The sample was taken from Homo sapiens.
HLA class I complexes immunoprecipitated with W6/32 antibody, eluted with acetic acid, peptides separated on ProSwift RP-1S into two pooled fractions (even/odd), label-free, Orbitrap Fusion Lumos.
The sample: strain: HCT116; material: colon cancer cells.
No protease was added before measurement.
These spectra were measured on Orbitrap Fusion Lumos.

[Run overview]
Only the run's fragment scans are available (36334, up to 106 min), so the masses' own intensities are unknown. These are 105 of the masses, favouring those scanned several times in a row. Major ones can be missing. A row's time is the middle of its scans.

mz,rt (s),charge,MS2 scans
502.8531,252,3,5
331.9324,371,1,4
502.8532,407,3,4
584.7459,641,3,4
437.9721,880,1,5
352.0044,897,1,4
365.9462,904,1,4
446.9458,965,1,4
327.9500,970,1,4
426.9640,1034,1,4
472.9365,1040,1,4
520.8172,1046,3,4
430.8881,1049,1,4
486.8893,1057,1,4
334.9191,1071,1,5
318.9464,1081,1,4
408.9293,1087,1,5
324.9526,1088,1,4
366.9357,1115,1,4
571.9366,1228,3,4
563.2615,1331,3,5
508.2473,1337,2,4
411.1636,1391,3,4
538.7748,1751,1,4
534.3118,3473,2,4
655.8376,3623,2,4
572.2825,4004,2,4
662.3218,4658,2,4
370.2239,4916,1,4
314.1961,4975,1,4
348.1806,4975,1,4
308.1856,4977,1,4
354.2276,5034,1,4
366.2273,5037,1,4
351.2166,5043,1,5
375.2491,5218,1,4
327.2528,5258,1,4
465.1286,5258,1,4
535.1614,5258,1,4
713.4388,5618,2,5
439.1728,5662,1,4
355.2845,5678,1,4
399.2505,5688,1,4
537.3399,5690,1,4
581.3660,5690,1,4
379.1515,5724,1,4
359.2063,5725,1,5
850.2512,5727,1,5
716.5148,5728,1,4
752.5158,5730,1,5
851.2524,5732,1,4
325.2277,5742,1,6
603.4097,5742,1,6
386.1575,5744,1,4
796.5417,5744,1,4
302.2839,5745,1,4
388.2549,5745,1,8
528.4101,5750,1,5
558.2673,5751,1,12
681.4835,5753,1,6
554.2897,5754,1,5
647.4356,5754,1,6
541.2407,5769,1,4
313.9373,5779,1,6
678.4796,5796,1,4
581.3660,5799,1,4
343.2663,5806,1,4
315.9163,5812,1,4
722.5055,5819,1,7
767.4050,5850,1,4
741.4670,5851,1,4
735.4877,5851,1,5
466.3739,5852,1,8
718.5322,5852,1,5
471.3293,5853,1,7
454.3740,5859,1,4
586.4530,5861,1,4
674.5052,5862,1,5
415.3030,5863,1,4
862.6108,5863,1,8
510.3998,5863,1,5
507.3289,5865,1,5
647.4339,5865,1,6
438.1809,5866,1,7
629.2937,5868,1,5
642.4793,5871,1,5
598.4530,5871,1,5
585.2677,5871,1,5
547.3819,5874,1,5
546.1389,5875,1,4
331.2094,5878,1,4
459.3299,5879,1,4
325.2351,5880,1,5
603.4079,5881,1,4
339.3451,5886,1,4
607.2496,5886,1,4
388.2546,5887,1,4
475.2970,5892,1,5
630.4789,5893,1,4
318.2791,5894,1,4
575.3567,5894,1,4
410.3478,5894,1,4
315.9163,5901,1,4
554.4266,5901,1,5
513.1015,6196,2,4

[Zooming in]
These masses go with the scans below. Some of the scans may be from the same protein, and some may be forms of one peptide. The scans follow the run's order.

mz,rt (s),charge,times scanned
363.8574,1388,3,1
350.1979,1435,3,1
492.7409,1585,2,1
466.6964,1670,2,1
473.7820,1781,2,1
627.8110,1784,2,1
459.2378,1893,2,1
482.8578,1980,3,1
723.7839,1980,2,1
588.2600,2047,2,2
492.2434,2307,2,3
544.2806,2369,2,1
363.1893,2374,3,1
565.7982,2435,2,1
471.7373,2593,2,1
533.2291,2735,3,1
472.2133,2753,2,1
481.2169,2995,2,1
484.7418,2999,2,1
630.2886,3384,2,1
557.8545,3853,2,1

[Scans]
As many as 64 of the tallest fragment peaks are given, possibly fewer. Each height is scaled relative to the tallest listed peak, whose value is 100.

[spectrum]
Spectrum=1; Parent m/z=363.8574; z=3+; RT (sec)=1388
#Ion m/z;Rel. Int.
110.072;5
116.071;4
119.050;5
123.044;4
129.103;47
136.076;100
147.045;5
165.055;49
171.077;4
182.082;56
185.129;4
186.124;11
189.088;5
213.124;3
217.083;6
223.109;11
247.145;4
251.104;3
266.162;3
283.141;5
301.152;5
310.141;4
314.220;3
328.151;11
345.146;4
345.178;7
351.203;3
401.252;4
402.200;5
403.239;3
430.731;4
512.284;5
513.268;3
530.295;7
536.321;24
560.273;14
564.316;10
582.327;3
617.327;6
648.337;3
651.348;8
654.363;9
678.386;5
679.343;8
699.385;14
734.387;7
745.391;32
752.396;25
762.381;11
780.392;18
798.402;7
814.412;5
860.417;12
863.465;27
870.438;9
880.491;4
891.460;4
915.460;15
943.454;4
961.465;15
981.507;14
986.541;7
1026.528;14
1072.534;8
Top hit: KTDGKKSYY
Match probability: 99%
Protein: DNA (cytosine-5)-methyltransferase 1 (DNMT1, P26358)
Fragment ions:
mz,ion
136.076,imm(Y)
182.082,y1
213.124,b2-NH3
301.152,int(DGK)
314.220,int(GKK)
328.151,b3-NH3
345.146,y2
345.178,b3
401.252,int(GKKS)
402.200,b4
512.284,b5-H2O
513.268,b5-NH3
530.295,b5
560.273,y4
745.391,y6
860.417,y7
891.460,b8-NH3
943.454,y8-H2O
961.465,y8

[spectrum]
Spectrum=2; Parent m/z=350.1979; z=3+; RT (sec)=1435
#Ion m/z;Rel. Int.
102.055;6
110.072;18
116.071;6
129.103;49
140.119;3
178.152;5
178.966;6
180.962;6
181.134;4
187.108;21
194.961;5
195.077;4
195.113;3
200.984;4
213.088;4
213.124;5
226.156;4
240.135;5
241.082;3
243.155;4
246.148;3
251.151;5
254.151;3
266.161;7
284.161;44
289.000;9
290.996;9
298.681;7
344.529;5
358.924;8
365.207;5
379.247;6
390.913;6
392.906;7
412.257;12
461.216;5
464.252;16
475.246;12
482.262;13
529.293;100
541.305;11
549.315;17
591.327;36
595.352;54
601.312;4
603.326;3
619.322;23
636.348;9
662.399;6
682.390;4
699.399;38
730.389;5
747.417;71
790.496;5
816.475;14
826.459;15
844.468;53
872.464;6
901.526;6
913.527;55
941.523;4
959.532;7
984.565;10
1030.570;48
Top hit: EEKLHKPPA
Match probability: 99%
Protein: Monocarboxylate transporter 4 (SLC16A3, O15427)
Fragment ions:
mz,ion
102.055,a1
110.072,imm(H)
187.108,y2
241.082,b2-H2O
284.161,y3
379.247,int(KLH)
412.257,y4
482.262,b4-H2O
549.315,y5
619.322,b5-H2O
662.399,y6
747.417,b6-H2O
790.496,y7
844.468,b7-H2O
901.526,y8-H2O
941.523,b8-H2O
959.532,b8

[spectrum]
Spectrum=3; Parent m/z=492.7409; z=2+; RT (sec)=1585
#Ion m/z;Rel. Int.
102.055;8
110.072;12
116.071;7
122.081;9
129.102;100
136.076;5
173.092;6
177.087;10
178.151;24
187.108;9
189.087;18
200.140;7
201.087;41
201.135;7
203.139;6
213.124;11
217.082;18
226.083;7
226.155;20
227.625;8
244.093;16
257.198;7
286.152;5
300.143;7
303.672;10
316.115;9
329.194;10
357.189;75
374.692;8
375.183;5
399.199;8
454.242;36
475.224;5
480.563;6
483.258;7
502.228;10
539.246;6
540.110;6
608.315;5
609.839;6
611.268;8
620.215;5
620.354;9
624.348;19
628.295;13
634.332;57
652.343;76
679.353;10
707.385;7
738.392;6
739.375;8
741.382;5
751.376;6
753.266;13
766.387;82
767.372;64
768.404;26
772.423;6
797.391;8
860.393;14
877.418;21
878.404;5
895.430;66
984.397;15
Top hit: SEERPPAQA
Match probability: 85%
Protein: Microtubule-associated protein 4 (MAP4, P27816)
Fragment ions:
mz,ion
102.055,imm(E)
189.087,a2
201.087,y2-NH3
217.082,b2
300.143,b5^2
375.183,b7-H2O^2
483.258,y5
502.228,b4
739.375,a7
751.376,y7-NH3
767.372,b7
768.404,y7
877.418,b8-H2O
878.404,b8-NH3
895.430,b8

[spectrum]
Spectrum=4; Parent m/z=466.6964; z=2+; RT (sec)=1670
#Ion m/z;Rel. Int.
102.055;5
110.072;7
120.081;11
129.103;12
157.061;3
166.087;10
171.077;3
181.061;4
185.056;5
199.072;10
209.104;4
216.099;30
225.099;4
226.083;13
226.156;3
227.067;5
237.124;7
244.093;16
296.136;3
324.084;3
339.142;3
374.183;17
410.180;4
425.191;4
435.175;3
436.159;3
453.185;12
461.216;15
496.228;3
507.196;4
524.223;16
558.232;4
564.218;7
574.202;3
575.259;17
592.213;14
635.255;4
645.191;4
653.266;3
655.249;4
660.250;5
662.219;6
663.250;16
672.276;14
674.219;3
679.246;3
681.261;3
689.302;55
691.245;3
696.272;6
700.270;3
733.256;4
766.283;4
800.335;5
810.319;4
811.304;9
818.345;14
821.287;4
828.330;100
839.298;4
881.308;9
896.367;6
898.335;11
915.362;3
Top hit: NENNSHAF
Match probability: 99%
Protein: Sister chromatid cohesion protein PDS5 homolog A (PDS5A, Q29RF7) (or a close relative)
Fragment ions:
mz,ion
102.055,imm(E)
110.072,imm(H)
120.081,imm(F)
166.087,y1
209.104,int(HA)
216.099,a2
225.099,int(SH)
226.083,b2-H2O
227.067,b2-NH3
237.124,y2
244.093,b2
296.136,int(SHA)
339.142,int(NSH)
374.183,y3
410.180,int(NSHA)
453.185,int(NNSH)
461.216,y4
558.232,y5-NH3
575.259,y5
672.276,y6-NH3
679.246,b6-NH3
689.302,y6
696.272,b6
800.335,y7-H2O
818.345,y7

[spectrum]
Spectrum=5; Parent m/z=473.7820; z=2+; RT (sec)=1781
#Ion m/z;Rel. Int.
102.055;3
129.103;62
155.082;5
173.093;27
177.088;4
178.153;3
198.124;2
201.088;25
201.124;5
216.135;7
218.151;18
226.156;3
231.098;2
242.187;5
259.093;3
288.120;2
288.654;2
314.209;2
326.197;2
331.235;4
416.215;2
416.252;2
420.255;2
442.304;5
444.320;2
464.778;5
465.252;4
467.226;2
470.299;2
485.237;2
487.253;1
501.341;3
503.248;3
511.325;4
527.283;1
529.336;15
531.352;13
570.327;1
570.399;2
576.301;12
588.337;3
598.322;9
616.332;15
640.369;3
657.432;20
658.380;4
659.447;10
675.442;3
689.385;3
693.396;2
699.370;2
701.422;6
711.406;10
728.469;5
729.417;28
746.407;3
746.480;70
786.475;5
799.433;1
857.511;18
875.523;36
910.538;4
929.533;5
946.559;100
Top hit: AESKSLLKA
Match probability: 99%
Protein: C2 calcium-dependent domain-containing protein 4C (C2CD4C, Q8TF44)
Fragment ions:
mz,ion
102.055,imm(E)
173.093,a2
198.124,int(SK-H2O)
201.088,b2
201.124,y2-NH3
216.135,int(SK)
218.151,y2
242.187,int(LK)
288.120,b3
314.209,y3-NH3
331.235,y3
416.215,b4
416.252,int(SKSL)
420.255,b8-H2O^2
442.304,int(KSLL)
444.320,y4
464.778,precursor-H2O^2
485.237,b5-H2O
503.248,b5
531.352,y5
588.337,a6
598.322,b6-H2O
616.332,b6
659.447,y6
701.422,a7
711.406,b7-H2O
728.469,y7-H2O
729.417,b7
746.480,y7
857.511,b8
875.523,y8
946.559,precursor

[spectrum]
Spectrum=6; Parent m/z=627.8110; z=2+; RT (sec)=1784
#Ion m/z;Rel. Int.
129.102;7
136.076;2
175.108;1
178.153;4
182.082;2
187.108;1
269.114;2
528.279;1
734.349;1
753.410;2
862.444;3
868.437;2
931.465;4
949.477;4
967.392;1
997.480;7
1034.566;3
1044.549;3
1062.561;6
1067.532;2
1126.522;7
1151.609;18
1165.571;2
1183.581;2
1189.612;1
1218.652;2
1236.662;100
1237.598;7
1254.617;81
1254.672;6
Top hit: KEEDFKRMTA
Match probability: 90%
Protein: Carnitine O-palmitoyltransferase 1, liver isoform (CPT1A, P50416)
Fragment ions:
mz,ion
753.410,y6
868.437,y7
997.480,y8
1126.522,y9
1165.571,b9
1254.617,precursor

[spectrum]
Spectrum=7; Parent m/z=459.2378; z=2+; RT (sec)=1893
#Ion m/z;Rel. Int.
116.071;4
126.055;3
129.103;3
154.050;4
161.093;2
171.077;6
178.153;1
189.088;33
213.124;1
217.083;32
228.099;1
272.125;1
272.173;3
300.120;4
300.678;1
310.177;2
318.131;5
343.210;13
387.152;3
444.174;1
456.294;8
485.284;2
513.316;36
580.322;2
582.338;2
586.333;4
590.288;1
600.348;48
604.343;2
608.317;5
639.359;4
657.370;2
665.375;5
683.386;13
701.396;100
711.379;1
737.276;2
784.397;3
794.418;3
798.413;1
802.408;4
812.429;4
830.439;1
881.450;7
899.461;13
Top hit: SETSGIARP
Match probability: 99%
Protein: Microtubule-associated protein 4 (MAP4, P27816)
Fragment ions:
mz,ion
116.071,y1
189.088,a2
217.083,b2
272.173,y2
300.120,b3-H2O
300.678,y6^2
318.131,b3
343.210,y3
387.152,b4-H2O
444.174,b5-H2O
456.294,y4
513.316,y5
582.338,y6-H2O
600.348,y6
683.386,y7-H2O
701.396,y7
784.397,b8-H2O
802.408,b8
812.429,y8-H2O
830.439,y8

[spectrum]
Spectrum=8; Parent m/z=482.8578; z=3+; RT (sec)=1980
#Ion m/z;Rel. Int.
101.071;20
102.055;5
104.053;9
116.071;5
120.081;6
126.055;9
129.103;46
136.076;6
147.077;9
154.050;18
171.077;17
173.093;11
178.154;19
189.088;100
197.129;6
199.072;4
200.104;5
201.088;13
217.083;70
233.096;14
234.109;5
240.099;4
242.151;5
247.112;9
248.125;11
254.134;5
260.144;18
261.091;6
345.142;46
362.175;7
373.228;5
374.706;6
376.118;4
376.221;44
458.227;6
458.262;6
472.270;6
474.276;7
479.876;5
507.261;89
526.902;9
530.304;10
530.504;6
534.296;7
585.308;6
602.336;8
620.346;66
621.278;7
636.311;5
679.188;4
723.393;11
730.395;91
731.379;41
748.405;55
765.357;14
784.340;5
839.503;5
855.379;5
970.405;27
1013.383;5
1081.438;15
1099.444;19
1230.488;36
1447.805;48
Top hit: SEMEDAYHEHQA
Match probability: 99%
Protein: Splicing factor, proline- and glutamine-rich (SFPQ, P23246)
Fragment ions:
mz,ion
101.071,imm(Q)
102.055,imm(E)
104.053,imm(M)
136.076,imm(Y)
189.088,a2
199.072,b2-H2O
200.104,y2-H2O
201.088,y2-NH3
217.083,b2
376.118,int(MED)
621.278,y5
784.340,y6
855.379,y7
970.405,y8
1081.438,y9-H2O
1099.444,y9
1230.488,y10
Likely interfering peptide: SEQIMKTGA, 2+, precursor 482.74. Ions: y2 147.077, y3 248.125, b3 345.142, y4 376.221, b4 458.227, y5 507.261, y6 620.346, y7 748.405

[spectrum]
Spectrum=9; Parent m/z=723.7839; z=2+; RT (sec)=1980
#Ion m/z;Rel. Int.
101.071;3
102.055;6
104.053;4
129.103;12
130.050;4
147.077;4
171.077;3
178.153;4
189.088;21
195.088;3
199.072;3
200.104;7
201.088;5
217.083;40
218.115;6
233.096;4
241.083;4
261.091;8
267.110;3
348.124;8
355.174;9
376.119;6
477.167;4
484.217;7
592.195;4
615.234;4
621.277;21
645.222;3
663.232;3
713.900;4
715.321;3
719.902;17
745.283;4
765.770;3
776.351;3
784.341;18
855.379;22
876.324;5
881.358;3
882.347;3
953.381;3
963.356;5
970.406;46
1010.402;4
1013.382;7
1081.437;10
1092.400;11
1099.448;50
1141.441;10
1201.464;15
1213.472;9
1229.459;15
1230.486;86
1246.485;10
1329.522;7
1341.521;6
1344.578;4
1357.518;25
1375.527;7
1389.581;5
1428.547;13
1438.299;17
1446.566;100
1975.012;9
The same neutral mass as scan 8, in a different charge state and at about the same time. Recurring here: scan 8's b2, y5, y6, y7, y8, y9 and y10.
Top hit: SEMEDAYHEHQA
Match probability: 99%
Protein: Splicing factor, proline- and glutamine-rich (SFPQ, P23246)
Fragment ions:
mz,ion
101.071,imm(Q)
102.055,imm(E)
104.053,imm(M)
189.088,a2
199.072,b2-H2O
200.104,y2-H2O
201.088,y2-NH3
217.083,b2
218.115,y2
233.096,int(EM-CO)
261.091,int(EM)
267.110,int(HE)
348.124,b3
355.174,y3
376.119,int(MED)
477.167,b4
484.217,y4
592.195,b5
615.234,b10^2
621.277,y5
645.222,b6-H2O
663.232,b6
784.341,y6
855.379,y7
953.381,y8-NH3
963.356,b8
970.406,y8
1081.437,y9-H2O
1092.400,b9
1099.448,y9
1201.464,a10
1213.472,y10-NH3
1229.459,b10
1230.486,y10
1329.522,a11
1341.521,y11-H2O
1357.518,b11
1446.566,precursor

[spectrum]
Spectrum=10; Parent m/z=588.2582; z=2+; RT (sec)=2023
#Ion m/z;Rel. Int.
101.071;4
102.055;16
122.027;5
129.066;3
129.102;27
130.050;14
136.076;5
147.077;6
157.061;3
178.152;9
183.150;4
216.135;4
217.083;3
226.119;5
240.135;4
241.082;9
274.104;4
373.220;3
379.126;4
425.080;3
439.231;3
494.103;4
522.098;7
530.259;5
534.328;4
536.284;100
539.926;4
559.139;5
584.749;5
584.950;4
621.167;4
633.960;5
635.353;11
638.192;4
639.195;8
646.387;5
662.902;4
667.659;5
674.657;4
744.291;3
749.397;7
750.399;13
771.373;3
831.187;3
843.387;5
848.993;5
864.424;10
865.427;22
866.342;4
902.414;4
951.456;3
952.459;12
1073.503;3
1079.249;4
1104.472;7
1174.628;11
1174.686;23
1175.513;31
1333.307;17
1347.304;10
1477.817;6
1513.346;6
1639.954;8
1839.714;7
Top hit: ASDMKDMSKY
Match probability: 90%
Protein: Suppressor of IKBKE 1 (SIKE1, Q9BRV8)
Fragment ions:
mz,ion
136.076,imm(Y)
274.104,b3
771.373,y6
866.342,b8
902.414,y7
1104.472,y9
1175.513,precursor

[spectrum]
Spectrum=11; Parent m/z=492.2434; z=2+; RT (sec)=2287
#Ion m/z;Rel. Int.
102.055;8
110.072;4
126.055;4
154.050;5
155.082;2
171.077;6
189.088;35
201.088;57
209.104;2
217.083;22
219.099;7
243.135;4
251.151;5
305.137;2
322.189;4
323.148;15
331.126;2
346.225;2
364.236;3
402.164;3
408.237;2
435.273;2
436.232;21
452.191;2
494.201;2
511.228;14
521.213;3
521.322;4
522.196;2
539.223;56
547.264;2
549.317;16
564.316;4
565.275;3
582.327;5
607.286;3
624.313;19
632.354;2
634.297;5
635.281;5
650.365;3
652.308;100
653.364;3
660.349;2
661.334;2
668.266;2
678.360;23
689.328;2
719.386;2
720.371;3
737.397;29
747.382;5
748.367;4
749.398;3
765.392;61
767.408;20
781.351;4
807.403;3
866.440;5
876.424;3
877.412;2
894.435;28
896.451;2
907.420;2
Top hit: SENAHIIEA
Match probability: 99%
Protein: Zinc finger protein 518B (ZNF518B, Q9C0D4)
Fragment ions:
mz,ion
102.055,imm(E)
110.072,imm(H)
189.088,a2
201.088,y2-H2O
209.104,int(AH)
217.083,b2
219.099,y2
243.135,int(IE)
251.151,int(HI)
322.189,int(AHI)
323.148,int(NAH)
331.126,b3
364.236,int(HII)
402.164,b4
435.273,int(AHII)
436.232,int(NAHI)
452.191,int(ENAH)
511.228,a5
521.213,b5-H2O
522.196,b5-NH3
539.223,b5
564.316,y5-H2O
582.327,y5
624.313,a6
634.297,b6-H2O
635.281,b6-NH3
652.308,b6
653.364,y6
737.397,a7
747.382,b7-H2O
748.367,b7-NH3
749.398,y7-H2O
765.392,b7
767.408,y7
866.440,a8
876.424,b8-H2O
877.412,b8-NH3
894.435,b8
896.451,y8

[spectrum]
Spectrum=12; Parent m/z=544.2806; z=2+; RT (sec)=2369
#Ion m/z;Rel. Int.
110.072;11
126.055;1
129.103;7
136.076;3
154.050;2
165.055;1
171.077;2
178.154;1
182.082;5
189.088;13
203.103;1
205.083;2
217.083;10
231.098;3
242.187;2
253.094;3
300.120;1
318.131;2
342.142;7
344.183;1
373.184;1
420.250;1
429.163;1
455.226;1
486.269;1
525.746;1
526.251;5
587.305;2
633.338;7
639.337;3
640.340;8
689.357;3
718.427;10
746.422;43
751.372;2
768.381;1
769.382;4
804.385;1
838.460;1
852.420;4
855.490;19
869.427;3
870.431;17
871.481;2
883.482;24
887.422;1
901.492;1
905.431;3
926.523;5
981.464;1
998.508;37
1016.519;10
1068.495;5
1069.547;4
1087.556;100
Top hit: SERIFLHDA
Match probability: 99%
Protein: Trinucleotide repeat-containing gene 18 protein (TNRC18, O15417)
Fragment ions:
mz,ion
110.072,imm(H)
189.088,a2
205.083,y2
217.083,b2
342.142,y3
373.184,b3
455.226,y4
486.269,b4
633.338,b5
718.427,a6
746.422,b6
855.490,a7
871.481,y7
883.482,b7
998.508,b8
1087.556,precursor

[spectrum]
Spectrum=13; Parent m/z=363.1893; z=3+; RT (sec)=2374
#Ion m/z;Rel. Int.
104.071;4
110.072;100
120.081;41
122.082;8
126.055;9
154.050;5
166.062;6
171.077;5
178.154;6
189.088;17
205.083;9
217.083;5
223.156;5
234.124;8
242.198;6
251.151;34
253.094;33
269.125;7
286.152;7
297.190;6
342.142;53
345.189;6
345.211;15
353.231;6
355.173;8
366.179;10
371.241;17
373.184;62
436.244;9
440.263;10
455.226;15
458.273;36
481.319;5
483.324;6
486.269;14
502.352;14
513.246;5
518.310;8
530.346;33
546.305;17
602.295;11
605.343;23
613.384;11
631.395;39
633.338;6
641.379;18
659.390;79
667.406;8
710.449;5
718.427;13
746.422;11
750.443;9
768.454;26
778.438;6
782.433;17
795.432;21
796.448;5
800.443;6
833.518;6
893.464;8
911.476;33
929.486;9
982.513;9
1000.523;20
Same neutral mass as scan 12, in a different charge state and at about the same time. Shared peaks include that scan's b2, b3, b4, b5, b6, y2, y3 and y4.
Top hit: SERIFLHDA
Match probability: 99%
Protein: Trinucleotide repeat-containing gene 18 protein (TNRC18, O15417)
Fragment ions:
mz,ion
110.072,imm(H)
120.081,imm(F)
189.088,a2
205.083,y2
217.083,b2
342.142,y3
345.189,a3
355.173,b3-H2O
366.179,int(LHD)
373.184,b3
436.244,y7^2
455.226,y4
458.273,a4
486.269,b4
513.246,int(FLHD)
530.346,int(RIFL)
546.305,int(ERIF)
602.295,y5
605.343,a5
633.338,b5
718.427,a6
746.422,b6
982.513,y8-H2O
1000.523,y8

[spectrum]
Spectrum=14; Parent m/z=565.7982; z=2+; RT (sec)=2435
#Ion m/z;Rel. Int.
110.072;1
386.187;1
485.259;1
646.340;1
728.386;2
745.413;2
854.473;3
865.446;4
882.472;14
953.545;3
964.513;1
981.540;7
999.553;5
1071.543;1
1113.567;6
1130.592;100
Top hit: RRGDFIHVM
Match probability: 99%
Protein: Growth factor receptor-bound protein 2 (GRB2, P62993)
Fragment ions:
mz,ion
110.072,imm(H)
386.187,y3
485.259,b4
646.340,y5
728.386,b6-NH3
745.413,b6
854.473,a7
865.446,b7-NH3
882.472,b7
953.545,a8
964.513,b8-NH3
981.540,b8
1130.592,precursor

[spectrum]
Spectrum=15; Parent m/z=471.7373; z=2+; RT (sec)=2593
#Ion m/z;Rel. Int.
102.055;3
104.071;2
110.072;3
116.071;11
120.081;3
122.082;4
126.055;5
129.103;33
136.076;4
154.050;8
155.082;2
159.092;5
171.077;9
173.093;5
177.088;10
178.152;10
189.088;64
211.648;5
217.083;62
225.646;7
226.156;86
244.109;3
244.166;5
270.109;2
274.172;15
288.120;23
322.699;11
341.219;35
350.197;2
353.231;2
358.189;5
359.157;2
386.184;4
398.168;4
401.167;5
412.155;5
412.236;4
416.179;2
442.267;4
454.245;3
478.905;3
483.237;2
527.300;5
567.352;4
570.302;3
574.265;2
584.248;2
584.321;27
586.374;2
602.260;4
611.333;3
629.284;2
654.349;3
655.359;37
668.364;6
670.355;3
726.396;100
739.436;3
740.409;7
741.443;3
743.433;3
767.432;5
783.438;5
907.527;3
Top hit: SEAAGWPKP
Match probability: 99%
Protein: Haloacid dehalogenase-like hydrolase domain-containing protein 3 (HDHD3, Q9BSH5)
Fragment ions:
mz,ion
102.055,imm(E)
116.071,y1
159.092,imm(W)
189.088,a2
217.083,b2
226.156,y2-H2O
244.109,int(GW)
244.166,y2
270.109,b3-H2O
288.120,b3
341.219,y3
359.157,b4
386.184,int(AAGW)
398.168,b5-H2O
412.236,int(WPK)
416.179,b5
527.300,y4
574.265,a6
584.248,b6-H2O
584.321,y5
602.260,b6
655.359,y6
726.396,y7

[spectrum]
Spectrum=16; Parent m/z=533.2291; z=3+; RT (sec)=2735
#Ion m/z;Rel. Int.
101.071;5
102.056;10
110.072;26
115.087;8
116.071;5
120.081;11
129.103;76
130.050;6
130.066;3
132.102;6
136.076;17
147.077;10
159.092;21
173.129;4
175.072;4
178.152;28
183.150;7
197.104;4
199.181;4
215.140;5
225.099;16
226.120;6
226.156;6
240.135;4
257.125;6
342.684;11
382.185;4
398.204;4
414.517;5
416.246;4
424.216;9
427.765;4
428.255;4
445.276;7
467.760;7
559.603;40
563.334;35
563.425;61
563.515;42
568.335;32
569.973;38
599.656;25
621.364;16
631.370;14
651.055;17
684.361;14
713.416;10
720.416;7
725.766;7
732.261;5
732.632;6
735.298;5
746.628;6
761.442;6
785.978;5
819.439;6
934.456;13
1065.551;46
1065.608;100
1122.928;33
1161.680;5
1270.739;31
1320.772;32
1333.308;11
Top hit: unassigned

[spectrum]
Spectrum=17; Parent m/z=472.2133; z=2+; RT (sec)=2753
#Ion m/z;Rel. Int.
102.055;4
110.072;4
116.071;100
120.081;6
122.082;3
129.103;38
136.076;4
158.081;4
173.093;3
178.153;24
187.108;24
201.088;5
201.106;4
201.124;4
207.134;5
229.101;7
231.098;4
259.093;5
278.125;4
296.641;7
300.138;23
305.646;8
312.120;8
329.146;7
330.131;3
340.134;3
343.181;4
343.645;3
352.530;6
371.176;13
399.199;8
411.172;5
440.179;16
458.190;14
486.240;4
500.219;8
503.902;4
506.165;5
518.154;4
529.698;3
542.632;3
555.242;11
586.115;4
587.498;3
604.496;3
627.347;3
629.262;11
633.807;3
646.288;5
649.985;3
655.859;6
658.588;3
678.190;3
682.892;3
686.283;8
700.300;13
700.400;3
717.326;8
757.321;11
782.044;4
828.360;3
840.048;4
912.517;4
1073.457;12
Top hit: EEAQPMAAP
Match probability: 99%
Protein: EP300-interacting inhibitor of differentiation 1 (EID1, Q9Y6B2)
Fragment ions:
mz,ion
102.055,a1
116.071,y1
187.108,y2
231.098,a2
259.093,b2
300.138,int(PMA)
312.120,b3-H2O
329.146,int(EAQ)
330.131,b3
371.176,y4-H2O
440.179,b4-H2O
458.190,b4
486.240,y5
555.242,b5
686.283,b6
757.321,b7
828.360,b8

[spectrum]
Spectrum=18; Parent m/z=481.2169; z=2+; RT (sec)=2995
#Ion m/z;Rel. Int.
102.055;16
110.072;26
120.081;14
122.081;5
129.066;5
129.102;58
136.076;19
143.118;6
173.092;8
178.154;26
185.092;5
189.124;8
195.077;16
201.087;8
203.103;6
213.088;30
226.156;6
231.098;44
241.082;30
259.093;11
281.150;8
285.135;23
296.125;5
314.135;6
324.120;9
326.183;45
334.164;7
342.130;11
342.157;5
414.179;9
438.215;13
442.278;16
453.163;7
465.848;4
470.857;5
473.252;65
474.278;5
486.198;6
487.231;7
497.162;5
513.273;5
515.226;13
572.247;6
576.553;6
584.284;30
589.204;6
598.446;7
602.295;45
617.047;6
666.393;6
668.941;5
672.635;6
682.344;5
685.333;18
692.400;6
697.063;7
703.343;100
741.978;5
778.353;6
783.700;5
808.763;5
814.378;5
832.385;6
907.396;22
Top hit: EETEFHGL
Match probability: 99%
Protein: Ribosomal oxygenase 2 (RIOX2, Q8IUF8)
Fragment ions:
mz,ion
102.055,a1
110.072,imm(H)
120.081,imm(F)
189.124,y2
231.098,a2
241.082,b2-H2O
259.093,b2
285.135,int(FH)
326.183,y3
342.130,b3-H2O
342.157,int(FHG)
414.179,int(EFH)
473.252,y4
515.226,int(TEFH)
584.284,y5-H2O
602.295,y5
685.333,y6-H2O
703.343,y6
814.378,y7-H2O
832.385,y7

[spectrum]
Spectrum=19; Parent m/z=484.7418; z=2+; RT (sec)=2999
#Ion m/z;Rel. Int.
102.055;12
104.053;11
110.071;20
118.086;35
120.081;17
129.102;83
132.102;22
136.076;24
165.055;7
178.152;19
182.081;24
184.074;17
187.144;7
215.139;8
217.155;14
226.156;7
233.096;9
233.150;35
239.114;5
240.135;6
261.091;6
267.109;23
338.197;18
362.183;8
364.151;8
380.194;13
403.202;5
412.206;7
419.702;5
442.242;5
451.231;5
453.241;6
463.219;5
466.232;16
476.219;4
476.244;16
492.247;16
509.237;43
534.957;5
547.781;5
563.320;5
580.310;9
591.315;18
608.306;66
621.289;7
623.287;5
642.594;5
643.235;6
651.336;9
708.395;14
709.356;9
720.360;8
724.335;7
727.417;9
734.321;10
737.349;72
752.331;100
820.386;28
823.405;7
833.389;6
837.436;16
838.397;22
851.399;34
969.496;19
Top hit: MEKSFEVV
Match probability: 99%
Protein: Protein CDV3 homolog (CDV3, Q9UKY7)
Fragment ions:
mz,ion
102.055,imm(E)
104.053,imm(M)
118.086,y1
120.081,imm(F)
217.155,y2
233.096,a2
261.091,b2
364.151,int(SFE)
463.219,int(SFEV)
476.219,b4
492.247,int(EKSF)
623.287,b5
708.395,y6
724.335,a6
734.321,b6-H2O
752.331,b6
823.405,a7
833.389,b7-H2O
837.436,y7
851.399,b7

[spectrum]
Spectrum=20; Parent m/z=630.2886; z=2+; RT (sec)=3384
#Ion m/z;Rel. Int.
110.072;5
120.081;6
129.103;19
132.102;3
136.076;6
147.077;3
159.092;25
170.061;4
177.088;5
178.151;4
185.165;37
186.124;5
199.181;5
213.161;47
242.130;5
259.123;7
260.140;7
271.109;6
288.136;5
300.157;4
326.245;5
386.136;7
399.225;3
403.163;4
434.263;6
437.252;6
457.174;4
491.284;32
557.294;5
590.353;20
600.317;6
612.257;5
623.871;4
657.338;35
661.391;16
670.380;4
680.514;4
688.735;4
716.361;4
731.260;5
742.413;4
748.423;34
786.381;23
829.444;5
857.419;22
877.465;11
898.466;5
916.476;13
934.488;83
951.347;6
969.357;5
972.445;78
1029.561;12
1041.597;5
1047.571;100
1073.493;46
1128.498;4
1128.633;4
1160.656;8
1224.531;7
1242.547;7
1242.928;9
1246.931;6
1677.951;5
Top hit: WTDAEGYYRV
Match probability: 99%
Protein: Serine/threonine-protein kinase PRP4 homolog (PRP4K, Q13523)
Fragment ions:
mz,ion
136.076,imm(Y)
159.092,imm(W)
260.140,a2
288.136,b2
403.163,b3
437.252,y3
600.317,y4
657.338,y5
786.381,y6
857.419,y7
972.445,y8
1073.493,y9

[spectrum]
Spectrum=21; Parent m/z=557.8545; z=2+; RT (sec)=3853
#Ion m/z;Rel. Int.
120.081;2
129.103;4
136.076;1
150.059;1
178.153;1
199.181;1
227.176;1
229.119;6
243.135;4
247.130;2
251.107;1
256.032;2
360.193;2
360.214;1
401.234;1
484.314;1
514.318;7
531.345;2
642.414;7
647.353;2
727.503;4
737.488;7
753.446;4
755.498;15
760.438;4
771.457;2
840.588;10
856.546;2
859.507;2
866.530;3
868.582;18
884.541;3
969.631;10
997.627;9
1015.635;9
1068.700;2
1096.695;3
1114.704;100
Top hit: RMLIKLLEV
Match probability: 99%
Protein: Spectrin beta chain, non-erythrocytic 1 (SPTBN1, Q01082) (or a close relative)
Fragment ions:
mz,ion
229.119,y2-H2O
247.130,y2
360.214,y3
401.234,b3
484.314,int(KLLE)
514.318,b4
642.414,b5
727.503,a6
737.488,b6-H2O
755.498,b6
840.588,a7
868.582,b7
969.631,a8
997.627,b8
1114.704,precursor

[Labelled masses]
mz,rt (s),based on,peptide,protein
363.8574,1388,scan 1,KTDGKKSYY,DNMT1
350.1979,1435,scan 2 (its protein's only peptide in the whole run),EEKLHKPPA,SLC16A3 (rests on one peptide)
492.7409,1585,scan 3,SEERPPAQA,MAP4
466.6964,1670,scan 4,NENNSHAF,PDS5A (or a close relative)
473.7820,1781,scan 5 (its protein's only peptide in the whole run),AESKSLLKA,C2CD4C (rests on one peptide)
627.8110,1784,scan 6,KEEDFKRMTA,CPT1A
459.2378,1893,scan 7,SETSGIARP,MAP4
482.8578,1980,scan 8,SEMEDAYHEHQA,SFPQ
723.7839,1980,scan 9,SEMEDAYHEHQA,SFPQ
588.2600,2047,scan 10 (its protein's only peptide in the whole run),ASDMKDMSKY,SIKE1 (rests on one peptide)
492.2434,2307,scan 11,SENAHIIEA,ZNF518B
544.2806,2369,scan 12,SERIFLHDA,TNRC18
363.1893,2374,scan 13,SERIFLHDA,TNRC18
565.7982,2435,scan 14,RRGDFIHVM,GRB2
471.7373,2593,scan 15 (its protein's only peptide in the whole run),SEAAGWPKP,HDHD3 (rests on one peptide)
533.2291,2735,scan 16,not assigned,-
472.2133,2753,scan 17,EEAQPMAAP,EID1
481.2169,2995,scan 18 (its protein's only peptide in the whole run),EETEFHGL,RIOX2 (rests on one peptide)
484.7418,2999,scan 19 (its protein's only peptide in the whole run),MEKSFEVV,CDV3 (rests on one peptide)
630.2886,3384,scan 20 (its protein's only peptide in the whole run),WTDAEGYYRV,PRP4K (rests on one peptide)
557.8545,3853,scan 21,RMLIKLLEV,SPTBN1 (or a close relative)

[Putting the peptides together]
- Scans 3 and 7: 2 peptides of Microtubule-associated protein 4 (MAP4, P27816). These scans cover residues 230-238 and 663-671 of its 1152 residues.